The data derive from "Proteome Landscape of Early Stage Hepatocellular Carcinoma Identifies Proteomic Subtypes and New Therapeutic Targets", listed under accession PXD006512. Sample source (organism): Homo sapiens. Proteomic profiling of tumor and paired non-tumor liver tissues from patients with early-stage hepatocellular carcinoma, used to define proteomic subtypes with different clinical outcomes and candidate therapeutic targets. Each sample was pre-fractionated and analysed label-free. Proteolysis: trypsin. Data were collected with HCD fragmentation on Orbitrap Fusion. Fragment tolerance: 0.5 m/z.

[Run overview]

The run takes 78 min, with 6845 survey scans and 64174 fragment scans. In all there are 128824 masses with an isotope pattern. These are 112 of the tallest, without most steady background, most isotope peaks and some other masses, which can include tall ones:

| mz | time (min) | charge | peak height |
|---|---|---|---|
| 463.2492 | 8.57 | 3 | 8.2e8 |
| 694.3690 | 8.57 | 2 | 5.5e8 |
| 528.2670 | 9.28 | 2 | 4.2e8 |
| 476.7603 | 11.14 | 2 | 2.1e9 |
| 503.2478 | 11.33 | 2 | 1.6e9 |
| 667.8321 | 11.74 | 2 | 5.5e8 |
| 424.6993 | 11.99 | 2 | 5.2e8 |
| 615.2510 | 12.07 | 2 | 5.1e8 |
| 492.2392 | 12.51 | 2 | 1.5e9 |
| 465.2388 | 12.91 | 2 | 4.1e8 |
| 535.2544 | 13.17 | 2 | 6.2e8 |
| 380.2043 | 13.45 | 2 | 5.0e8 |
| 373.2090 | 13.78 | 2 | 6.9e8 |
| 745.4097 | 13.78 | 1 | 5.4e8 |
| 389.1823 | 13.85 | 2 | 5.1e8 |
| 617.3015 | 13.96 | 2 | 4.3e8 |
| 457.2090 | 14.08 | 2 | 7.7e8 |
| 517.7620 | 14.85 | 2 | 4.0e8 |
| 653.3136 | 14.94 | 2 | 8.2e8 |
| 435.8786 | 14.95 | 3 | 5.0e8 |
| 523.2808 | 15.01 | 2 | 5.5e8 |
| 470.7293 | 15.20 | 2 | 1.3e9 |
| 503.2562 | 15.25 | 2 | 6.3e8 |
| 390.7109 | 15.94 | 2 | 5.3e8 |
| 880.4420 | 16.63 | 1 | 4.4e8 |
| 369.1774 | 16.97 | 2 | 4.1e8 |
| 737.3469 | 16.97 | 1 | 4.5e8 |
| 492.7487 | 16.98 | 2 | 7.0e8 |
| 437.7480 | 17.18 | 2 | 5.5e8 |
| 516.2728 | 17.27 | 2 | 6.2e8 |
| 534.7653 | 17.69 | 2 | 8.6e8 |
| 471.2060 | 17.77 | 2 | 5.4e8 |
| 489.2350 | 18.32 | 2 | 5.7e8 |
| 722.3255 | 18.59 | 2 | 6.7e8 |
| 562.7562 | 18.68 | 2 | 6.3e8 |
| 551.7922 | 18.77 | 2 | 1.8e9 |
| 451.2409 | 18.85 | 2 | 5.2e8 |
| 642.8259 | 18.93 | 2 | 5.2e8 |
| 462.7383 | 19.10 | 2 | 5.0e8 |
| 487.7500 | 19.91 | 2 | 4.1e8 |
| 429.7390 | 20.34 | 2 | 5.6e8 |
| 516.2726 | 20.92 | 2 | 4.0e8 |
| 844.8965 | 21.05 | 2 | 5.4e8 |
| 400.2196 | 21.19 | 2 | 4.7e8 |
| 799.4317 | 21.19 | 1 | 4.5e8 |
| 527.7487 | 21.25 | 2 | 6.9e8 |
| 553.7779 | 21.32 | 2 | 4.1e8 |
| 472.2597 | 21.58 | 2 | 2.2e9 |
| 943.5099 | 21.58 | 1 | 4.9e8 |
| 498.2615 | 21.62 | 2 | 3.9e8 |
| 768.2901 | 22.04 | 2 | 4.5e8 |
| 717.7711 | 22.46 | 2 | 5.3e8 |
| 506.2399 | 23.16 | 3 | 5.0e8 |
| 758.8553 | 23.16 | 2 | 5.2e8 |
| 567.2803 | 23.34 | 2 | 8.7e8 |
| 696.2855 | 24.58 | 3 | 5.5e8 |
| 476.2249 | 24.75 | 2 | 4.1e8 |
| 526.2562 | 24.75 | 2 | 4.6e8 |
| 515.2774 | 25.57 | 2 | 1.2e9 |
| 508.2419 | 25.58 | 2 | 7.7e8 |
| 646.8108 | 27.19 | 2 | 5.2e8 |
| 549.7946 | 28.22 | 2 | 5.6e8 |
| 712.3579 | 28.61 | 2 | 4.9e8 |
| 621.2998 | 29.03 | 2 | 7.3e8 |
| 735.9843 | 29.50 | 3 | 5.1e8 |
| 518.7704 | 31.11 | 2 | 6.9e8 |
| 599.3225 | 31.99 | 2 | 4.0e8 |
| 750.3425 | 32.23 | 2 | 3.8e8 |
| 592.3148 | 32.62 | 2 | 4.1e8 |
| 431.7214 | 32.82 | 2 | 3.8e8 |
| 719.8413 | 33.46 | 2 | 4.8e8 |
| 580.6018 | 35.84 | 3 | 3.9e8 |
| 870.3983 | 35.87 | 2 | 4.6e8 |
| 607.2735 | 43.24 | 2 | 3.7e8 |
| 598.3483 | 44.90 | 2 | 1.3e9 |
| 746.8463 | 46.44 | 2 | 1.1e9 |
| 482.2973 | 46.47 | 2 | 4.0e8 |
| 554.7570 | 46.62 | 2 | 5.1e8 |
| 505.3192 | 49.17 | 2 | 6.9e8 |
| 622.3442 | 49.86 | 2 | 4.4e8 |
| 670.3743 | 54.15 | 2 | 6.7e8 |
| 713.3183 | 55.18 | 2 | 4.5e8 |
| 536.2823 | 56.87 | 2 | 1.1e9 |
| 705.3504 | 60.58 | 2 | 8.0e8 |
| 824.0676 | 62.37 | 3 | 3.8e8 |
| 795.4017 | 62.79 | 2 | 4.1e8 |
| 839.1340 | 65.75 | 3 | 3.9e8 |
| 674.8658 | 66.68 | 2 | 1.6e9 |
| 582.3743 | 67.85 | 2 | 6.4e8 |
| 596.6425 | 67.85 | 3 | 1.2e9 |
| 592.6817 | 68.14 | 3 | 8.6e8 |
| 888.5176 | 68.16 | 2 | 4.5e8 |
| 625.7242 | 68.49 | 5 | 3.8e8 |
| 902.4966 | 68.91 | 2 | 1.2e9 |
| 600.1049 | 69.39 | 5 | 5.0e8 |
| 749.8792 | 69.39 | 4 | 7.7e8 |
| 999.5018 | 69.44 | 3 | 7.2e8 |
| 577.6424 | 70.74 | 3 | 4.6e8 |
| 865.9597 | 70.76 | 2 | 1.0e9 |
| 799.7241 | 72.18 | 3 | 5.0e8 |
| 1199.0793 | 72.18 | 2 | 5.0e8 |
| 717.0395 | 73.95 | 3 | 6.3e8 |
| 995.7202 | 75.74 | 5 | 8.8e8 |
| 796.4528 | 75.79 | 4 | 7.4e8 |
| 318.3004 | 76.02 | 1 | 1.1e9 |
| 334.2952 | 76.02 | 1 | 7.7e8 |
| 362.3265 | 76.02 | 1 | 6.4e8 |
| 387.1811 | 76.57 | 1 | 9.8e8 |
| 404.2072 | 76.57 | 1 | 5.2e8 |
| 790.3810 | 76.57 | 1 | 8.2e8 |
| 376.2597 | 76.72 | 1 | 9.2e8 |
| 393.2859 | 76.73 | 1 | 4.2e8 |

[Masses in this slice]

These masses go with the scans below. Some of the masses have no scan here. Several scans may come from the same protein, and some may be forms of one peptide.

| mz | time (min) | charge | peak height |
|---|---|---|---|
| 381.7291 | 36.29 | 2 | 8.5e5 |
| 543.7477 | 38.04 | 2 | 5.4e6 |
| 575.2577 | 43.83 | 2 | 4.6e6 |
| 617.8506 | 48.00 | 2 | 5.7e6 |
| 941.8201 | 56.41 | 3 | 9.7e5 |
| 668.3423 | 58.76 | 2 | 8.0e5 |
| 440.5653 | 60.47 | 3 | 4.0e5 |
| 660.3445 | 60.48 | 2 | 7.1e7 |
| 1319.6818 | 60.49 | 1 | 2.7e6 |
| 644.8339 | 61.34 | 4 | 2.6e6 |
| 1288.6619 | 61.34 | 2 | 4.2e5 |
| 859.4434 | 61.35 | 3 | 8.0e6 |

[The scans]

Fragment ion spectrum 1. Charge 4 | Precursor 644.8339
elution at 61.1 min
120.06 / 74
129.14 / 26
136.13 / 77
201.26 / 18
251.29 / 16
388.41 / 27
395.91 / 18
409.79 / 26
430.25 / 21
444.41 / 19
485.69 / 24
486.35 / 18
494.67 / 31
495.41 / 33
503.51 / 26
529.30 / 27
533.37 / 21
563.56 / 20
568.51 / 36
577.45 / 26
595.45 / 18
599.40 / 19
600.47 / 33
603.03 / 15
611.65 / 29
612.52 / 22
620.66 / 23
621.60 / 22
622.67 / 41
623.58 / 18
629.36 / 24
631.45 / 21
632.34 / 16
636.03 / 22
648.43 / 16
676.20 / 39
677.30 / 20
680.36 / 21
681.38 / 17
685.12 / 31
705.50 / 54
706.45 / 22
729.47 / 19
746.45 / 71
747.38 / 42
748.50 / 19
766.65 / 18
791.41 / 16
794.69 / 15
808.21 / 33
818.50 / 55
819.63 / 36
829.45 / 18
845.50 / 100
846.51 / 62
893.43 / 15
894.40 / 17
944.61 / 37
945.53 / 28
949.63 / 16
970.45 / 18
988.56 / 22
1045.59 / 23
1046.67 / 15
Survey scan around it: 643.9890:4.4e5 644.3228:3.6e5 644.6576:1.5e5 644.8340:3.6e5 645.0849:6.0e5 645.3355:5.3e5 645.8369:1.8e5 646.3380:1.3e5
Peptide candidates:
- IHHFLGISTFSQYTVVDENAVAK: 99%
Labelled peaks:
120.06 / 74 Imm-F
129.14 / 26 unassigned
136.13 / 77 Imm-Y
201.26 / 18 y2-17
251.29 / 16 b2
388.41 / 27 y4
395.91 / 18 unassigned
409.79 / 26 b7^2
430.25 / 21 unassigned
444.41 / 19 unassigned
485.69 / 24 unassigned
486.35 / 18 unassigned
494.67 / 31 unassigned
495.41 / 33 unassigned
503.51 / 26 unassigned
529.30 / 27 unassigned
533.37 / 21 unassigned
563.56 / 20 unassigned
568.51 / 36 unassigned
577.45 / 26 b10^2
595.45 / 18 unassigned
599.40 / 19 unassigned
600.47 / 33 unassigned
603.03 / 15 unassigned
611.65 / 29 unassigned
612.52 / 22 unassigned
620.66 / 23 unassigned
621.60 / 22 unassigned
622.67 / 41 unassigned
623.58 / 18 unassigned
629.36 / 24 unassigned
631.45 / 21 y6
632.34 / 16 unassigned
636.03 / 22 unassigned
648.43 / 16 b5
676.20 / 39 unassigned
677.30 / 20 unassigned
680.36 / 21 unassigned
681.38 / 17 unassigned
685.12 / 31 b12^2
705.50 / 54 b6
706.45 / 22 b6+i
729.47 / 19 y7-17
746.45 / 71 y7
747.38 / 42 y7+i
748.50 / 19 unassigned
766.65 / 18 b13^2
791.41 / 16 unassigned
794.69 / 15 unassigned
808.21 / 33 b14-18^2
818.50 / 55 b7
819.63 / 36 b7+i
829.45 / 18 unassigned
845.50 / 100 y8
846.51 / 62 y8+i
893.43 / 15 unassigned
894.40 / 17 unassigned
944.61 / 37 y9
945.53 / 28 y9+i
949.63 / 16 unassigned
970.45 / 18 unassigned
988.56 / 22 b9-18
1045.59 / 23 y10
1046.67 / 15 y10+i

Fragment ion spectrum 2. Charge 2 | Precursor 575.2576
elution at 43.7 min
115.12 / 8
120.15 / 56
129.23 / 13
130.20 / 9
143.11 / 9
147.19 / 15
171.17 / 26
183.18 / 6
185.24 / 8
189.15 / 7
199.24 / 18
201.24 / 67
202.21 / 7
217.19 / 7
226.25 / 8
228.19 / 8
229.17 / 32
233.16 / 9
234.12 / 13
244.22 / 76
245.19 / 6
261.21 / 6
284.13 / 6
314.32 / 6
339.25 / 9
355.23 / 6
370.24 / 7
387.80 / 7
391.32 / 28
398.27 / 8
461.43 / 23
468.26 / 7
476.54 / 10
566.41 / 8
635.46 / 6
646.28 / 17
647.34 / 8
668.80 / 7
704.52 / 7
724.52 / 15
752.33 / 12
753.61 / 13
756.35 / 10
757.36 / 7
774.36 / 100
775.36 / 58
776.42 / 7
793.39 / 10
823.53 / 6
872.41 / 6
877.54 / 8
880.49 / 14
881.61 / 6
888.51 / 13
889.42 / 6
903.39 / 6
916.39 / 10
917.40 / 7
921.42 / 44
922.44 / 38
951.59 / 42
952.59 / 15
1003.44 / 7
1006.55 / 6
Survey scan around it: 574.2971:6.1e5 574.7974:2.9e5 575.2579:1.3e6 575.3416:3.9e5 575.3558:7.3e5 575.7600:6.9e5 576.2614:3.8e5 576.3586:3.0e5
Peptide candidates:
- DLFPYEESK with a sodium ion in place of a proton (+21.982 Da); the site is not settled: 90%
Labelled peaks:
115.12 / 8 unassigned
120.15 / 56 Imm-F
129.23 / 13 unassigned
130.20 / 9 unassigned
143.11 / 9 unassigned
147.19 / 15 y1
171.17 / 26 unassigned
183.18 / 6 unassigned
185.24 / 8 unassigned
189.15 / 7 unassigned
199.24 / 18 unassigned
201.24 / 67 a2
202.21 / 7 unassigned
217.19 / 7 y2-17
226.25 / 8 unassigned
228.19 / 8 unassigned
229.17 / 32 b2
233.16 / 9 unassigned
234.12 / 13 y2
244.22 / 76 unassigned
245.19 / 6 unassigned
261.21 / 6 unassigned
284.13 / 6 unassigned
314.32 / 6 unassigned
339.25 / 9 y5^2
355.23 / 6 unassigned
370.24 / 7 unassigned
387.80 / 7 y6^2
391.32 / 28 unassigned
398.27 / 8 unassigned
461.43 / 23 y7^2
468.26 / 7 unassigned
476.54 / 10 unassigned
566.41 / 8 precursor-18^2
635.46 / 6 unassigned
646.28 / 17 unassigned
647.34 / 8 unassigned
668.80 / 7 unassigned
704.52 / 7 unassigned
724.52 / 15 unassigned
752.33 / 12 unassigned
753.61 / 13 unassigned
756.35 / 10 y6-18
757.36 / 7 unassigned
774.36 / 100 y6
775.36 / 58 y6+i
776.42 / 7 unassigned
793.39 / 10 unassigned
823.53 / 6 unassigned
872.41 / 6 unassigned
877.54 / 8 unassigned
880.49 / 14 unassigned
881.61 / 6 unassigned
888.51 / 13 unassigned
889.42 / 6 unassigned
903.39 / 6 y7-18
916.39 / 10 b7
917.40 / 7 b7+i
921.42 / 44 y7
922.44 / 38 unassigned
951.59 / 42 unassigned
952.59 / 15 unassigned
1003.44 / 7 b8
1006.55 / 6 unassigned

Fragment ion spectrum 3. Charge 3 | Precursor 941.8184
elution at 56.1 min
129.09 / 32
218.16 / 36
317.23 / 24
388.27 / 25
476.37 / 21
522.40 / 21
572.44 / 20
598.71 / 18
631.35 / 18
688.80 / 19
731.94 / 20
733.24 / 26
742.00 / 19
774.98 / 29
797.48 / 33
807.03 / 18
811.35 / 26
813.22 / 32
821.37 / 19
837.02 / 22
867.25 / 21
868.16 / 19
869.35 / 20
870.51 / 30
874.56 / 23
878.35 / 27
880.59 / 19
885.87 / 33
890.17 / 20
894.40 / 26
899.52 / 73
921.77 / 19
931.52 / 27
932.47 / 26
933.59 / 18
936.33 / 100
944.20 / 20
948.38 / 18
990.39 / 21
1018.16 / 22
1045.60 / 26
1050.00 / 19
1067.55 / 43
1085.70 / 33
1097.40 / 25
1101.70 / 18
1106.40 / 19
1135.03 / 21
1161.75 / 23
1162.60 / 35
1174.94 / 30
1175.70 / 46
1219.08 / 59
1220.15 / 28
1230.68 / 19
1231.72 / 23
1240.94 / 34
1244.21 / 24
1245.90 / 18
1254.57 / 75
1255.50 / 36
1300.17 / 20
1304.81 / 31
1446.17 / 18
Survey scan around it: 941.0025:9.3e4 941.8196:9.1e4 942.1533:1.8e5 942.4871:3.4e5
Peptide candidates: no peptide assigned

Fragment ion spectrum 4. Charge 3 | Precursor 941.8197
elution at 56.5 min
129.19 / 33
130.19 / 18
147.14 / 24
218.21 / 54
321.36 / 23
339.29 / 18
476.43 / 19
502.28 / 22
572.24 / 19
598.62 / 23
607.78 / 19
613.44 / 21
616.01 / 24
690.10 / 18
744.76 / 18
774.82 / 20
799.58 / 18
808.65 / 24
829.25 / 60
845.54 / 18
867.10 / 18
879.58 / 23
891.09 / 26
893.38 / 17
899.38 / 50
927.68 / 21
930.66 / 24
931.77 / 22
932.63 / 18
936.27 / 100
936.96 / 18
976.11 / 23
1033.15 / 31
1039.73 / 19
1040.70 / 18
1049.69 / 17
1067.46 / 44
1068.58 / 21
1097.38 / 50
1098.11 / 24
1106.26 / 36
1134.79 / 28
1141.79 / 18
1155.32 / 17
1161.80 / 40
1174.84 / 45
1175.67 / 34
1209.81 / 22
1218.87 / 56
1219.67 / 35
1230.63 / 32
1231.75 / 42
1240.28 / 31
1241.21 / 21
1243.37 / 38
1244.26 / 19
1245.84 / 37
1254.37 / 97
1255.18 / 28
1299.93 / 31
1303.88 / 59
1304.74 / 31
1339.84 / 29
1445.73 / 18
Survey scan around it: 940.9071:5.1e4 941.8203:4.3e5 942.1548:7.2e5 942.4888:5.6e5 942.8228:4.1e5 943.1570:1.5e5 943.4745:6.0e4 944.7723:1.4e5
Peptide candidates:
- KPIHHFLGISTFSQYTVVDENAVAK, carrying a sodium ion in place of a proton (+21.982 Da) at an undetermined site: 90%
Labelled peaks:
129.19 / 33 y1-18
130.19 / 18 unassigned
147.14 / 24 y1
218.21 / 54 y2
321.36 / 23 b3-18
339.29 / 18 b3
476.43 / 19 b4
502.28 / 22 y5
572.24 / 19 unassigned
598.62 / 23 unassigned
607.78 / 19 unassigned
613.44 / 21 b5
616.01 / 24 y11^2
690.10 / 18 b12^2
744.76 / 18 unassigned
774.82 / 20 b20^3
799.58 / 18 unassigned
808.65 / 24 unassigned
829.25 / 60 y22^3
845.54 / 18 a7
867.10 / 18 y23^3
879.58 / 23 unassigned
891.09 / 26 y16^2
893.38 / 17 b24^3 or y24-18^3
899.38 / 50 y24^3
927.68 / 21 unassigned
930.66 / 24 b8
931.77 / 22 unassigned
932.63 / 18 unassigned
936.27 / 100 precursor-18^3
936.96 / 18 unassigned
976.11 / 23 y18^2
1033.15 / 31 unassigned
1039.73 / 19 unassigned
1040.70 / 18 unassigned
1049.69 / 17 y10-18
1067.46 / 44 y10
1068.58 / 21 y10+i
1097.38 / 50 b19^2
1098.11 / 24 unassigned
1106.26 / 36 y20^2
1134.79 / 28 unassigned
1141.79 / 18 unassigned
1155.32 / 17 unassigned
1161.80 / 40 b20^2
1174.84 / 45 y21^2
1175.67 / 34 unassigned
1209.81 / 22 b21-18^2
1218.87 / 56 b21^2
1219.67 / 35 unassigned
1230.63 / 32 y11
1231.75 / 42 b11
1240.28 / 31 unassigned
1241.21 / 21 unassigned
1243.37 / 38 y22^2
1244.26 / 19 unassigned
1245.84 / 37 unassigned
1254.37 / 97 b22^2
1255.18 / 28 unassigned
1299.93 / 31 y23^2
1303.88 / 59 b23^2
1304.74 / 31 unassigned
1339.84 / 29 unassigned
1445.73 / 18 y13

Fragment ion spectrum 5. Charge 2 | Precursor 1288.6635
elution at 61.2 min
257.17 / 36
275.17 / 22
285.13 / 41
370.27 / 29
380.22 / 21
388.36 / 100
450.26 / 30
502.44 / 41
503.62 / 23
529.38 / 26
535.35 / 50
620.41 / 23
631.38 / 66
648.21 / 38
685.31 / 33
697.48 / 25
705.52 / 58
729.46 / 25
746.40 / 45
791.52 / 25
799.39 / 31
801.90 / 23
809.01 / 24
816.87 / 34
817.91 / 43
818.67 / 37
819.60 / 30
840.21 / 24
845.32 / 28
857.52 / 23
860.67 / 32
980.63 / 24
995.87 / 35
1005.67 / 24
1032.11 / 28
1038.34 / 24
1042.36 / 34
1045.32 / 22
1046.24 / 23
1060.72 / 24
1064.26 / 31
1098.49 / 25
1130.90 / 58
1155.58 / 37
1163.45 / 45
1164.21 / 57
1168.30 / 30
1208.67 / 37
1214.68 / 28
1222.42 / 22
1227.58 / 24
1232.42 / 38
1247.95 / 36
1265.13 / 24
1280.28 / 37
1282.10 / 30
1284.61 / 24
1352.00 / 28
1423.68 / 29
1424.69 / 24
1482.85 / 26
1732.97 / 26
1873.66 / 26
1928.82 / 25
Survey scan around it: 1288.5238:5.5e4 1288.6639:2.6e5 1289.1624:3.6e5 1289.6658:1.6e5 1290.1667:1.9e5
The same neutral mass as scan 1, in a different charge state and at about the same time. The peaks in common include that scan's b5, b6, y6, y7 and y8.
Peptide candidates:
- IHHFLGISTFSQYTVVDENAVAK: 99%
Labelled peaks:
257.17 / 36 unassigned
275.17 / 22 unassigned
285.13 / 41 unassigned
370.27 / 29 b3-18 or y4-18
380.22 / 21 unassigned
388.36 / 100 y4 or b3
450.26 / 30 unassigned
502.44 / 41 y5
503.62 / 23 unassigned
529.38 / 26 unassigned
535.35 / 50 b4
620.41 / 23 a5
631.38 / 66 y6
648.21 / 38 b5
685.31 / 33 unassigned
697.48 / 25 unassigned
705.52 / 58 b6
729.46 / 25 y7-17
746.40 / 45 y7
791.52 / 25 unassigned
799.39 / 31 unassigned
801.90 / 23 unassigned
809.01 / 24 unassigned
816.87 / 34 unassigned
817.91 / 43 unassigned
818.67 / 37 unassigned
819.60 / 30 unassigned
840.21 / 24 unassigned
845.32 / 28 y8
857.52 / 23 unassigned
860.67 / 32 unassigned
980.63 / 24 unassigned
995.87 / 35 unassigned
1005.67 / 24 unassigned
1032.11 / 28 unassigned
1038.34 / 24 b18^2
1042.36 / 34 unassigned
1045.32 / 22 unassigned
1046.24 / 23 unassigned
1060.72 / 24 unassigned
1064.26 / 31 unassigned
1098.49 / 25 unassigned
1130.90 / 58 b20^2
1155.58 / 37 unassigned
1163.45 / 45 unassigned
1164.21 / 57 unassigned
1168.30 / 30 unassigned
1208.67 / 37 y11
1214.68 / 28 unassigned
1222.42 / 22 unassigned
1227.58 / 24 unassigned
1232.42 / 38 y22^2
1247.95 / 36 unassigned
1265.13 / 24 unassigned
1280.28 / 37 unassigned
1282.10 / 30 unassigned
1284.61 / 24 unassigned
1352.00 / 28 unassigned
1423.68 / 29 y13
1424.69 / 24 y13+i
1482.85 / 26 unassigned
1732.97 / 26 unassigned
1873.66 / 26 unassigned
1928.82 / 25 unassigned

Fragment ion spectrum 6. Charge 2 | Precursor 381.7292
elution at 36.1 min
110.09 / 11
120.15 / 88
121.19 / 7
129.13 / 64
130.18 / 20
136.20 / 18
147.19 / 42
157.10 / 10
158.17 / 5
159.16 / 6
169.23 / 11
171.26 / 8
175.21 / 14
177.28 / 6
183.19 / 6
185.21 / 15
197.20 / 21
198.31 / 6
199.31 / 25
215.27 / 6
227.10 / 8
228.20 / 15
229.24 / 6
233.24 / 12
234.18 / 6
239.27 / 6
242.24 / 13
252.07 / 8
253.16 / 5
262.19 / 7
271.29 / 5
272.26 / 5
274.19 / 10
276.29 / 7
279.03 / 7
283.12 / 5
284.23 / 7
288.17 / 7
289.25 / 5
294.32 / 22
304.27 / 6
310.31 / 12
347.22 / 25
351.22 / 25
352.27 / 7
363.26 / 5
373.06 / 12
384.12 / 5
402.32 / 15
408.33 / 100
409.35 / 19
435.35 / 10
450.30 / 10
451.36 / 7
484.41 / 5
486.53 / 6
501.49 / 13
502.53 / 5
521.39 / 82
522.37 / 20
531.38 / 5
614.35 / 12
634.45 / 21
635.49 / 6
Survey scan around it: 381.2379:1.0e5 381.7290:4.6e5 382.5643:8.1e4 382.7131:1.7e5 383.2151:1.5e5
Peptide candidates:
- GAILGGFK: 98%
Labelled peaks:
110.09 / 11 unassigned
120.15 / 88 Imm-F
121.19 / 7 unassigned
129.13 / 64 b2
130.18 / 20 unassigned
136.20 / 18 unassigned
147.19 / 42 y1
157.10 / 10 unassigned
158.17 / 5 unassigned
159.16 / 6 unassigned
169.23 / 11 unassigned
171.26 / 8 unassigned
175.21 / 14 unassigned
177.28 / 6 unassigned
183.19 / 6 unassigned
185.21 / 15 unassigned
197.20 / 21 unassigned
198.31 / 6 unassigned
199.31 / 25 unassigned
215.27 / 6 unassigned
227.10 / 8 unassigned
228.20 / 15 unassigned
229.24 / 6 unassigned
233.24 / 12 unassigned
234.18 / 6 unassigned
239.27 / 6 unassigned
242.24 / 13 b3
252.07 / 8 unassigned
253.16 / 5 unassigned
262.19 / 7 unassigned
271.29 / 5 unassigned
272.26 / 5 unassigned
274.19 / 10 unassigned
276.29 / 7 y2-18
279.03 / 7 unassigned
283.12 / 5 unassigned
284.23 / 7 unassigned
288.17 / 7 unassigned
289.25 / 5 unassigned
294.32 / 22 y2
304.27 / 6 unassigned
310.31 / 12 unassigned
347.22 / 25 unassigned
351.22 / 25 y3
352.27 / 7 y3+i
363.26 / 5 unassigned
373.06 / 12 precursor-18^2
384.12 / 5 unassigned
402.32 / 15 unassigned
408.33 / 100 y4
409.35 / 19 y4+i
435.35 / 10 unassigned
450.30 / 10 unassigned
451.36 / 7 unassigned
484.41 / 5 unassigned
486.53 / 6 unassigned
501.49 / 13 unassigned
502.53 / 5 unassigned
521.39 / 82 y5
522.37 / 20 y5+i
531.38 / 5 unassigned
614.35 / 12 unassigned
634.45 / 21 y6
635.49 / 6 y6+i

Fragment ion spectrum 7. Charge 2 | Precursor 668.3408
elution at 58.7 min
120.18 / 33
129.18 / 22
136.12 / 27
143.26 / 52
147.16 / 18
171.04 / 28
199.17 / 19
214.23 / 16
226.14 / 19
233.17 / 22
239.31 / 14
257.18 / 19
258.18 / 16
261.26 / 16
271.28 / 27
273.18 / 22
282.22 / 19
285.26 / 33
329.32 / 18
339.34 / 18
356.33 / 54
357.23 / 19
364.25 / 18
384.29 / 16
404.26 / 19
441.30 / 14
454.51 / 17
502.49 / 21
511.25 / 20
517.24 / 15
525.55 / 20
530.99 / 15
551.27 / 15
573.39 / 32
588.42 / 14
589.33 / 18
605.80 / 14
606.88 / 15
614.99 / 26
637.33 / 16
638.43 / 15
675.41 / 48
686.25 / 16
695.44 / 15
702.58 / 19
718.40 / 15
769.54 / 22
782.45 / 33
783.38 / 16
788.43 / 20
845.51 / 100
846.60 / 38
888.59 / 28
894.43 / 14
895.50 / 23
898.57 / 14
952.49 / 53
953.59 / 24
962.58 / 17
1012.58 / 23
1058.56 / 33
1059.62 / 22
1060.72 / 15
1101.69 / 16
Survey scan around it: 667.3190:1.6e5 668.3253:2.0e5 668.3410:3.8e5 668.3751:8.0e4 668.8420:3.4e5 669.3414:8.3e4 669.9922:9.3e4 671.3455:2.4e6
Peptide candidates:
- GLGGVGLSAIM[+15.9949]GC[+57.0215]K: 99%
Labelled peaks:
120.18 / 33 unassigned
129.18 / 22 y1-18
136.12 / 27 unassigned
143.26 / 52 a2
147.16 / 18 y1
171.04 / 28 b2
199.17 / 19 unassigned
214.23 / 16 unassigned
226.14 / 19 unassigned
233.17 / 22 unassigned
239.31 / 14 unassigned
257.18 / 19 a4
258.18 / 16 unassigned
261.26 / 16 unassigned
271.28 / 27 unassigned
273.18 / 22 unassigned
282.22 / 19 unassigned
285.26 / 33 b4
329.32 / 18 unassigned
339.34 / 18 unassigned
356.33 / 54 a5
357.23 / 19 unassigned
364.25 / 18 y3
384.29 / 16 b5
404.26 / 19 unassigned
441.30 / 14 b6
454.51 / 17 unassigned
502.49 / 21 unassigned
511.25 / 20 y4
517.24 / 15 unassigned
525.55 / 20 unassigned
530.99 / 15 unassigned
551.27 / 15 unassigned
573.39 / 32 unassigned
588.42 / 14 unassigned
589.33 / 18 unassigned
605.80 / 14 unassigned
606.88 / 15 unassigned
614.99 / 26 unassigned
637.33 / 16 unassigned
638.43 / 15 unassigned
675.41 / 48 unassigned
686.25 / 16 unassigned
695.44 / 15 y6
702.58 / 19 unassigned
718.40 / 15 unassigned
769.54 / 22 unassigned
782.45 / 33 y7
783.38 / 16 y7+i
788.43 / 20 unassigned
845.51 / 100 unassigned
846.60 / 38 unassigned
888.59 / 28 unassigned
894.43 / 14 unassigned
895.50 / 23 y8
898.57 / 14 unassigned
952.49 / 53 y9
953.59 / 24 y9+i
962.58 / 17 unassigned
1012.58 / 23 unassigned
1058.56 / 33 unassigned
1059.62 / 22 unassigned
1060.72 / 15 unassigned
1101.69 / 16 unassigned

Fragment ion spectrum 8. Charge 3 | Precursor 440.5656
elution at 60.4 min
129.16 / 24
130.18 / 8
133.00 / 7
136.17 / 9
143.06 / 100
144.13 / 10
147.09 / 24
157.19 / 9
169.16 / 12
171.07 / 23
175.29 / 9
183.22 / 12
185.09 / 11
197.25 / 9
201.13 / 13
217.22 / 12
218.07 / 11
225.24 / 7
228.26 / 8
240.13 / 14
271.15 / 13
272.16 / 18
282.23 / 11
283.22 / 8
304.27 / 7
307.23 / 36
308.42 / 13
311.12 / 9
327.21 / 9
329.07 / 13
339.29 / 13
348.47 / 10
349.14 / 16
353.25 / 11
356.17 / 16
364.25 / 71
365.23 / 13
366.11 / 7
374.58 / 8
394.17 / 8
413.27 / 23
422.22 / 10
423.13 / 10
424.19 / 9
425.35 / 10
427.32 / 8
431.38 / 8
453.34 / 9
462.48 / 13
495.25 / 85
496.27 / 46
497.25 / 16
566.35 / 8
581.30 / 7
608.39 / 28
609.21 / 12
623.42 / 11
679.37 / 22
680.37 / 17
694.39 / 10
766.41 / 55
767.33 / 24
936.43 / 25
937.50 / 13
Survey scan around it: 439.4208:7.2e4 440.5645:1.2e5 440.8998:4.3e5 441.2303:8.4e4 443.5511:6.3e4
Against scan 7, the neutral mass is about 15.99 Da lighter. Recurring here: that scan's b2, y1 and y3. Moved by the same mass: scan 7's y4 to 495.25, y6 to 679.37, y7 to 766.41, y9 to 936.43.
Peptide candidates:
- GLGGVGLSAIMGC[+57.0215]K: 98%
Labelled peaks:
129.16 / 24 y1-18
130.18 / 8 unassigned
133.00 / 7 unassigned
136.17 / 9 unassigned
143.06 / 100 a2
144.13 / 10 unassigned
147.09 / 24 y1
157.19 / 9 unassigned
169.16 / 12 unassigned
171.07 / 23 b2
175.29 / 9 unassigned
183.22 / 12 unassigned
185.09 / 11 unassigned
197.25 / 9 unassigned
201.13 / 13 unassigned
217.22 / 12 unassigned
218.07 / 11 unassigned
225.24 / 7 unassigned
228.26 / 8 b3
240.13 / 14 unassigned
271.15 / 13 unassigned
272.16 / 18 unassigned
282.23 / 11 unassigned
283.22 / 8 unassigned
304.27 / 7 unassigned
307.23 / 36 y2
308.42 / 13 unassigned
311.12 / 9 unassigned
327.21 / 9 unassigned
329.07 / 13 unassigned
339.29 / 13 unassigned
348.47 / 10 unassigned
349.14 / 16 unassigned
353.25 / 11 unassigned
356.17 / 16 unassigned
364.25 / 71 y3
365.23 / 13 y3+i
366.11 / 7 unassigned
374.58 / 8 y7-18^2
394.17 / 8 unassigned
413.27 / 23 b10^2 or a6
422.22 / 10 unassigned
423.13 / 10 unassigned
424.19 / 9 unassigned
425.35 / 10 unassigned
427.32 / 8 unassigned
431.38 / 8 y8-18^2
453.34 / 9 unassigned
462.48 / 13 unassigned
495.25 / 85 y4
496.27 / 46 unassigned
497.25 / 16 unassigned
566.35 / 8 unassigned
581.30 / 7 unassigned
608.39 / 28 y5
609.21 / 12 y5+i
623.42 / 11 unassigned
679.37 / 22 y6
680.37 / 17 unassigned
694.39 / 10 unassigned
766.41 / 55 y7
767.33 / 24 y7+i
936.43 / 25 y9
937.50 / 13 y9+i

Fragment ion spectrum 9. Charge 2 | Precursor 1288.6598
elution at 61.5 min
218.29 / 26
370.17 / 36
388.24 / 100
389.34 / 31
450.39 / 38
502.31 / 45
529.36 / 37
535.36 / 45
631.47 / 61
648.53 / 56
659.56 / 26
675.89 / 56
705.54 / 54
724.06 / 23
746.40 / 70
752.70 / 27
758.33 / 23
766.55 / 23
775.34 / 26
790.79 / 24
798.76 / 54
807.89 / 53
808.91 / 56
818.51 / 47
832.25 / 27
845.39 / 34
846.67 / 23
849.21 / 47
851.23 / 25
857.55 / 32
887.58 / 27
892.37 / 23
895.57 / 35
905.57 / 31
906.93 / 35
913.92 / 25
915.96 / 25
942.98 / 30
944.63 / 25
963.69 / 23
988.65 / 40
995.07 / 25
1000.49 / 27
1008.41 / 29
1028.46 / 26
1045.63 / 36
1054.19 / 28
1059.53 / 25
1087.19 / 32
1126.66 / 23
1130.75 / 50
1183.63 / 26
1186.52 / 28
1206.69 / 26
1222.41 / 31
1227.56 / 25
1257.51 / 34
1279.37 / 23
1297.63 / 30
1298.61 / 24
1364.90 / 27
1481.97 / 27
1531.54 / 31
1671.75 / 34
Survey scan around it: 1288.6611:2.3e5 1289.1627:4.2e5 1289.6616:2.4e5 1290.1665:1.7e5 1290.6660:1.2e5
The same neutral mass as scan 1, in a different charge state and at about the same time. Shared peaks include scan 1's b6, b7, b13^2, y6, y7, y8, y9 and y10.
Peptide candidates:
- IHHFLGISTFSQYTVVDENAVAK: 99%
Labelled peaks:
218.29 / 26 y2
370.17 / 36 b3-18 or y4-18
388.24 / 100 b3 or y4
389.34 / 31 unassigned
450.39 / 38 unassigned
502.31 / 45 y5
529.36 / 37 unassigned
535.36 / 45 b4
631.47 / 61 y6
648.53 / 56 b5
659.56 / 26 unassigned
675.89 / 56 unassigned
705.54 / 54 b6
724.06 / 23 unassigned
746.40 / 70 y7
752.70 / 27 unassigned
758.33 / 23 unassigned
766.55 / 23 b13^2
775.34 / 26 unassigned
790.79 / 24 unassigned
798.76 / 54 unassigned
807.89 / 53 unassigned
808.91 / 56 unassigned
818.51 / 47 b7
832.25 / 27 unassigned
845.39 / 34 y8
846.67 / 23 unassigned
849.21 / 47 unassigned
851.23 / 25 unassigned
857.55 / 32 unassigned
887.58 / 27 b8-18
892.37 / 23 unassigned
895.57 / 35 unassigned
905.57 / 31 b8
906.93 / 35 unassigned
913.92 / 25 unassigned
915.96 / 25 b16^2
942.98 / 30 unassigned
944.63 / 25 y9
963.69 / 23 unassigned
988.65 / 40 b9-18
995.07 / 25 unassigned
1000.49 / 27 unassigned
1008.41 / 29 unassigned
1028.46 / 26 unassigned
1045.63 / 36 y10
1054.19 / 28 unassigned
1059.53 / 25 unassigned
1087.19 / 32 unassigned
1126.66 / 23 unassigned
1130.75 / 50 b20^2
1183.63 / 26 unassigned
1186.52 / 28 unassigned
1206.69 / 26 unassigned
1222.41 / 31 unassigned
1227.56 / 25 unassigned
1257.51 / 34 unassigned
1279.37 / 23 unassigned
1297.63 / 30 unassigned
1298.61 / 24 unassigned
1364.90 / 27 unassigned
1481.97 / 27 unassigned
1531.54 / 31 unassigned
1671.75 / 34 y15

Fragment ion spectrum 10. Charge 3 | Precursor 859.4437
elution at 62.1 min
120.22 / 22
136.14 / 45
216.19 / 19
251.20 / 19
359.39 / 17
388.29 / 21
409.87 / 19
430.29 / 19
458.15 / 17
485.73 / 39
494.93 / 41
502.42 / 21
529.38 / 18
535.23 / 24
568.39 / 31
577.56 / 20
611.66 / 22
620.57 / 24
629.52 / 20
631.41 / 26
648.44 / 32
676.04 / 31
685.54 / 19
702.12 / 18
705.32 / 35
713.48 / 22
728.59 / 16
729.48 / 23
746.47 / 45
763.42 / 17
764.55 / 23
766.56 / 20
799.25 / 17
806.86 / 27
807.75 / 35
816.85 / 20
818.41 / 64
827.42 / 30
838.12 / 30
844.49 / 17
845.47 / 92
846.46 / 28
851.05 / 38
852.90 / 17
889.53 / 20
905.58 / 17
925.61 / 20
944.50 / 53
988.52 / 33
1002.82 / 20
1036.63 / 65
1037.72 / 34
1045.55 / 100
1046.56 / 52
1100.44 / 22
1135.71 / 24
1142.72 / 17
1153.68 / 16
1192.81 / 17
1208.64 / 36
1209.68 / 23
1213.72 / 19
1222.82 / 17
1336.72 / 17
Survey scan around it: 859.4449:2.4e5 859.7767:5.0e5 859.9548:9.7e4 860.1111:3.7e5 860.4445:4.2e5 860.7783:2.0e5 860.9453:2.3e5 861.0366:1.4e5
Same neutral mass as scan 1, in a different charge state. The peaks in common include scan 1's b10^2, b13^2, y4, y6, y7, y8, y9 and y10.
Peptide candidates:
- IHHFLGISTFSQYTVVDENAVAK: 99%
Labelled peaks:
120.22 / 22 Imm-F
136.14 / 45 Imm-Y
216.19 / 19 unassigned
251.20 / 19 b2
359.39 / 17 unassigned
388.29 / 21 y4
409.87 / 19 b7^2
430.29 / 19 unassigned
458.15 / 17 unassigned
485.73 / 39 unassigned
494.93 / 41 unassigned
502.42 / 21 y5
529.38 / 18 unassigned
535.23 / 24 b4
568.39 / 31 unassigned
577.56 / 20 b10^2
611.66 / 22 unassigned
620.57 / 24 unassigned
629.52 / 20 unassigned
631.41 / 26 y6
648.44 / 32 b5
676.04 / 31 b12-18^2
685.54 / 19 unassigned
702.12 / 18 unassigned
705.32 / 35 b6
713.48 / 22 unassigned
728.59 / 16 unassigned
729.48 / 23 unassigned
746.47 / 45 y7
763.42 / 17 unassigned
764.55 / 23 unassigned
766.56 / 20 b13^2
799.25 / 17 unassigned
806.86 / 27 unassigned
807.75 / 35 unassigned
816.85 / 20 b14^2
818.41 / 64 b7
827.42 / 30 y8-18 or y15-18^2
838.12 / 30 unassigned
844.49 / 17 unassigned
845.47 / 92 y8
846.46 / 28 y8+i
851.05 / 38 unassigned
852.90 / 17 unassigned
889.53 / 20 unassigned
905.58 / 17 b8
925.61 / 20 unassigned
944.50 / 53 y9
988.52 / 33 b9-18
1002.82 / 20 unassigned
1036.63 / 65 unassigned
1037.72 / 34 unassigned
1045.55 / 100 y10
1046.56 / 52 y10+i
1100.44 / 22 unassigned
1135.71 / 24 b10-18
1142.72 / 17 unassigned
1153.68 / 16 b10
1192.81 / 17 unassigned
1208.64 / 36 y11
1209.68 / 23 y11+i
1213.72 / 19 unassigned
1222.82 / 17 unassigned
1336.72 / 17 y12

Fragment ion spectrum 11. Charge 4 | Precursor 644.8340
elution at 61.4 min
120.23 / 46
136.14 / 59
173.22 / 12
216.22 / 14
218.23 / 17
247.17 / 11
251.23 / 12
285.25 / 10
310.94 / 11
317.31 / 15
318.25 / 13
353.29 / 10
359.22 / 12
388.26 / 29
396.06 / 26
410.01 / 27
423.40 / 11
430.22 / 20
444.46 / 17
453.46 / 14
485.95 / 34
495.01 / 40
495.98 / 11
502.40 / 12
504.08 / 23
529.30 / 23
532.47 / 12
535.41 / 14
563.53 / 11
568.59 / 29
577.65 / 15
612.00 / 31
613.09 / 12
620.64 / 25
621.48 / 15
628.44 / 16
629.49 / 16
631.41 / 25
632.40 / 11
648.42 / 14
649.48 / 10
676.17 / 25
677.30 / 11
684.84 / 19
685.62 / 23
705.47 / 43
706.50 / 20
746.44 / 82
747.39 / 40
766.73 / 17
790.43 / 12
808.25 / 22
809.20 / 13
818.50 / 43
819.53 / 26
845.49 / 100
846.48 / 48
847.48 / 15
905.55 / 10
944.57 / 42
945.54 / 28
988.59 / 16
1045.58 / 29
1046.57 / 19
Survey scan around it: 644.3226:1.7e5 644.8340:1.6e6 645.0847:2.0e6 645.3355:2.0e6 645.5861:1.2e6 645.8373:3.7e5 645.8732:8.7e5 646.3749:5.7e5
Same precursor as scan 1 and at about the same time. The peaks in common include scan 1's b7^2, b12^2, b13^2, y6, y7, y8, y9 and y10.
Peptide candidates:
- IHHFLGISTFSQYTVVDENAVAK: 99%
Labelled peaks:
120.23 / 46 Imm-F
136.14 / 59 Imm-Y
173.22 / 12 unassigned
216.22 / 14 unassigned
218.23 / 17 y2
247.17 / 11 unassigned
251.23 / 12 b2
285.25 / 10 unassigned
310.94 / 11 unassigned
317.31 / 15 y3
318.25 / 13 unassigned
353.29 / 10 b6^2
359.22 / 12 unassigned
388.26 / 29 y4 or b3
396.06 / 26 unassigned
410.01 / 27 b7^2
423.40 / 11 y8^2
430.22 / 20 unassigned
444.46 / 17 unassigned
453.46 / 14 b8^2
485.95 / 34 unassigned
495.01 / 40 unassigned
495.98 / 11 unassigned
502.40 / 12 y5
504.08 / 23 b9^2
529.30 / 23 unassigned
532.47 / 12 unassigned
535.41 / 14 b4
563.53 / 11 unassigned
568.59 / 29 unassigned
577.65 / 15 unassigned
612.00 / 31 b11-18^2
613.09 / 12 unassigned
620.64 / 25 unassigned
621.48 / 15 unassigned
628.44 / 16 unassigned
629.49 / 16 unassigned
631.41 / 25 y6
632.40 / 11 y6+i
648.42 / 14 b5
649.48 / 10 unassigned
676.17 / 25 unassigned
677.30 / 11 unassigned
684.84 / 19 b12^2
685.62 / 23 unassigned
705.47 / 43 b6
706.50 / 20 b6+i
746.44 / 82 y7
747.39 / 40 y7+i
766.73 / 17 b13^2
790.43 / 12 unassigned
808.25 / 22 unassigned
809.20 / 13 unassigned
818.50 / 43 b7
819.53 / 26 b7+i
845.49 / 100 y8
846.48 / 48 y8+i
847.48 / 15 unassigned
905.55 / 10 b8
944.57 / 42 y9
945.54 / 28 y9+i
988.59 / 16 b9-18
1045.58 / 29 y10
1046.57 / 19 y10+i

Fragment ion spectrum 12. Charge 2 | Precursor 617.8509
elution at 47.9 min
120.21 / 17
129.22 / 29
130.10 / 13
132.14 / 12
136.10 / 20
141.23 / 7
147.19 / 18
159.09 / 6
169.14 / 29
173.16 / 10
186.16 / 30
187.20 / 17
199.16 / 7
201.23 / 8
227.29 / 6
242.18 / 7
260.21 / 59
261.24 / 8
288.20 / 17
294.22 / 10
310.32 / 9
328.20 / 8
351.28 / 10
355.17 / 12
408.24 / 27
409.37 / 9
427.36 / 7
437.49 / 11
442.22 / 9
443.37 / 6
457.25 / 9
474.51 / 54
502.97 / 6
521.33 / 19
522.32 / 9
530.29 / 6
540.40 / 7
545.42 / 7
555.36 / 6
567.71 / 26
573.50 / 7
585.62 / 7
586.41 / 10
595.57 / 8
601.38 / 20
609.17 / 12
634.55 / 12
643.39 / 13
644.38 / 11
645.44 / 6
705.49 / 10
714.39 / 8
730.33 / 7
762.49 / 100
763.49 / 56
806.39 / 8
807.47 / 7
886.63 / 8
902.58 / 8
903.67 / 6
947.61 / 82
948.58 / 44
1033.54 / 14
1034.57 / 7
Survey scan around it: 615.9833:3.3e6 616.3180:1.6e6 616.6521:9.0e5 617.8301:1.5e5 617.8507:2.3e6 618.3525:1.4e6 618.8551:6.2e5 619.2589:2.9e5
Compared with scan 6, the neutral mass is about 472.24 Da heavier. Recurring here: scan 6's y1, y2, y3, y4, y5 and y6. Moved by the same mass: scan 6's b2 to 601.38 (b5 here), b3 to 714.39 (b6 here).
Peptide candidates:
- TWK[+57.0215]GAILGGFK: 90%
Labelled peaks:
120.21 / 17 Imm-F
129.22 / 29 y1-18
130.10 / 13 unassigned
132.14 / 12 unassigned
136.10 / 20 unassigned
141.23 / 7 unassigned
147.19 / 18 y1
159.09 / 6 Imm-W
169.14 / 29 unassigned
173.16 / 10 unassigned
186.16 / 30 unassigned
187.20 / 17 unassigned
199.16 / 7 unassigned
201.23 / 8 unassigned
227.29 / 6 unassigned
242.18 / 7 unassigned
260.21 / 59 a2
261.24 / 8 unassigned
288.20 / 17 b2
294.22 / 10 y2
310.32 / 9 unassigned
328.20 / 8 unassigned
351.28 / 10 y3
355.17 / 12 unassigned
408.24 / 27 y4
409.37 / 9 y4+i
427.36 / 7 unassigned
437.49 / 11 unassigned
442.22 / 9 unassigned
443.37 / 6 unassigned
457.25 / 9 unassigned
474.51 / 54 y9^2
502.97 / 6 unassigned
521.33 / 19 y5
522.32 / 9 y5+i
530.29 / 6 b4
540.40 / 7 unassigned
545.42 / 7 unassigned
555.36 / 6 unassigned
567.71 / 26 unassigned
573.50 / 7 unassigned
585.62 / 7 unassigned
586.41 / 10 unassigned
595.57 / 8 unassigned
601.38 / 20 b5
609.17 / 12 precursor-18^2
634.55 / 12 y6
643.39 / 13 unassigned
644.38 / 11 unassigned
645.44 / 6 unassigned
705.49 / 10 y7
714.39 / 8 b6
730.33 / 7 unassigned
762.49 / 100 y8
763.49 / 56 y8+i
806.39 / 8 unassigned
807.47 / 7 unassigned
886.63 / 8 unassigned
902.58 / 8 unassigned
903.67 / 6 unassigned
947.61 / 82 y9
948.58 / 44 y9+i
1033.54 / 14 unassigned
1034.57 / 7 unassigned

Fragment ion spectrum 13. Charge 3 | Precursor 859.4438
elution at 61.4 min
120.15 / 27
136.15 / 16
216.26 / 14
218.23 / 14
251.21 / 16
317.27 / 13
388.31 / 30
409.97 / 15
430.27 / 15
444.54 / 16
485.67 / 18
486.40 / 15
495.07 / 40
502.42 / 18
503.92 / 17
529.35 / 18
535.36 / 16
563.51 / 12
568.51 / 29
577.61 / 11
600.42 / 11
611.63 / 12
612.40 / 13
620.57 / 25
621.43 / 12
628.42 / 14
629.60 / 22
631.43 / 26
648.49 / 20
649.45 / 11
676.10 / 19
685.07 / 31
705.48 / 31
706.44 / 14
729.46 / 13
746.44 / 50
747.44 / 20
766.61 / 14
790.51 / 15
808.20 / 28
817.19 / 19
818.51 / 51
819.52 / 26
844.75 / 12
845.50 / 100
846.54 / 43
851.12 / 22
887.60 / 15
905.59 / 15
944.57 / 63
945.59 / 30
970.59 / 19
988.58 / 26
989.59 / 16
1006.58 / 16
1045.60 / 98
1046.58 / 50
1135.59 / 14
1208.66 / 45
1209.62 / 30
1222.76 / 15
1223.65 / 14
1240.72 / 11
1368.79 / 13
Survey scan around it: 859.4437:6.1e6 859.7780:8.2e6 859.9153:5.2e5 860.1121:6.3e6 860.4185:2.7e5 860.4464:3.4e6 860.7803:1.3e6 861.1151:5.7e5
Same precursor as scan 10. Shared peaks include that scan's b14^2, y5, y6, y7, y8, y9, y10 and y11.
Peptide candidates:
- IHHFLGISTFSQYTVVDENAVAK: 99%
Labelled peaks:
120.15 / 27 Imm-F
136.15 / 16 Imm-Y
216.26 / 14 unassigned
218.23 / 14 y2
251.21 / 16 b2
317.27 / 13 y3
388.31 / 30 y4 or b3
409.97 / 15 b7^2
430.27 / 15 unassigned
444.54 / 16 unassigned
485.67 / 18 unassigned
486.40 / 15 unassigned
495.07 / 40 unassigned
502.42 / 18 y5
503.92 / 17 b9^2
529.35 / 18 unassigned
535.36 / 16 b4
563.51 / 12 unassigned
568.51 / 29 unassigned
577.61 / 11 b10^2
600.42 / 11 unassigned
611.63 / 12 unassigned
612.40 / 13 unassigned
620.57 / 25 unassigned
621.43 / 12 unassigned
628.42 / 14 unassigned
629.60 / 22 unassigned
631.43 / 26 y6
648.49 / 20 b5
649.45 / 11 b5+i
676.10 / 19 b12-18^2
685.07 / 31 b12^2
705.48 / 31 b6
706.44 / 14 b6+i
729.46 / 13 unassigned
746.44 / 50 y7
747.44 / 20 y7+i
766.61 / 14 b13^2
790.51 / 15 a7
808.20 / 28 b14-18^2
817.19 / 19 b14^2
818.51 / 51 b7
819.52 / 26 b7+i
844.75 / 12 unassigned
845.50 / 100 y8
846.54 / 43 y8+i
851.12 / 22 unassigned
887.60 / 15 b8-18
905.59 / 15 b8
944.57 / 63 y9
945.59 / 30 y9+i
970.59 / 19 unassigned
988.58 / 26 b9-18
989.59 / 16 b9-18+i
1006.58 / 16 b9
1045.60 / 98 y10
1046.58 / 50 y10+i
1135.59 / 14 b10-18
1208.66 / 45 y11
1209.62 / 30 y11+i
1222.76 / 15 unassigned
1223.65 / 14 unassigned
1240.72 / 11 b11
1368.79 / 13 b12

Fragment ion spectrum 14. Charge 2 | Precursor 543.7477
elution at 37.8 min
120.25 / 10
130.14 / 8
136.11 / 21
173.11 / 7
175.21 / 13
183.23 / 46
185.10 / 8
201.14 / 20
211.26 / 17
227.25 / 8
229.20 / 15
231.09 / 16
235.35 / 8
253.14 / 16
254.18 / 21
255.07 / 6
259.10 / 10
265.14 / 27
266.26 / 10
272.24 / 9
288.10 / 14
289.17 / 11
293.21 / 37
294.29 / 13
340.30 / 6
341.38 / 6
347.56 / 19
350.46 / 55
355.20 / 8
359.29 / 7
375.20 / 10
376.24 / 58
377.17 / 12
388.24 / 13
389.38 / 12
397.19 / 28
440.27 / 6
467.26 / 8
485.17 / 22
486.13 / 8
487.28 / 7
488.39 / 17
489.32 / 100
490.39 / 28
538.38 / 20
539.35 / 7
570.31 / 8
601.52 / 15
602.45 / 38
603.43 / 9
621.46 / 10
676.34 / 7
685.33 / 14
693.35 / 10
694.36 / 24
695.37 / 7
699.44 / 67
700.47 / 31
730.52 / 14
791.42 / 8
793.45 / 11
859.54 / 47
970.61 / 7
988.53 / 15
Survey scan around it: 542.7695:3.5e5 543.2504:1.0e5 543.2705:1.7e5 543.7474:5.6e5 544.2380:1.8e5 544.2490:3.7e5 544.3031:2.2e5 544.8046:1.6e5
Peptide candidates: none found

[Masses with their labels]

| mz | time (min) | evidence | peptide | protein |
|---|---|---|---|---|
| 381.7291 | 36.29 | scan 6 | GAILGGFK | ADH1A |
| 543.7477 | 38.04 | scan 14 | unlabelled | - |
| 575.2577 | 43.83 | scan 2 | DLFPYEESK and a sodium ion in place of a proton (+21.982 Da), position not fixed by the fragments | HDGF |
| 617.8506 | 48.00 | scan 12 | TWK[+57.0215]GAILGGFK | ADH1A |
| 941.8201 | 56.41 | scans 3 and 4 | KPIHHFLGISTFSQYTVVDENAVAK, carrying a sodium ion in place of a proton (+21.982 Da) at an undetermined site | ADH1A |
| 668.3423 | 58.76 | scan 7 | GLGGVGLSAIM[+15.9949]GC[+57.0215]K | ADH1A |
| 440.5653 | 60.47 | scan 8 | GLGGVGLSAIMGC[+57.0215]K | ADH1A |
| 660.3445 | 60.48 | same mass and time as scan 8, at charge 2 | GLGGVGLSAIMGC[+57.0215]K | ADH1A |
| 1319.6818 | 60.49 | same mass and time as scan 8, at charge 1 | GLGGVGLSAIMGC[+57.0215]K | ADH1A |
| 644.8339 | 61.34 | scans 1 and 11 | IHHFLGISTFSQYTVVDENAVAK | ADH1A |
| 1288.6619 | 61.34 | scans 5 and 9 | IHHFLGISTFSQYTVVDENAVAK | ADH1A |
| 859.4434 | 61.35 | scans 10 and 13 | IHHFLGISTFSQYTVVDENAVAK | ADH1A |

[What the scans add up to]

- Scans 1, 4, 5, 6, 7, 8, 9, 10, 11, 12 and 13: 5 peptides of Alcohol dehydrogenase 1A (ADH1A, P07327). These scans cover residues 136-160, 200-213 and 314-324 of its 375 residues.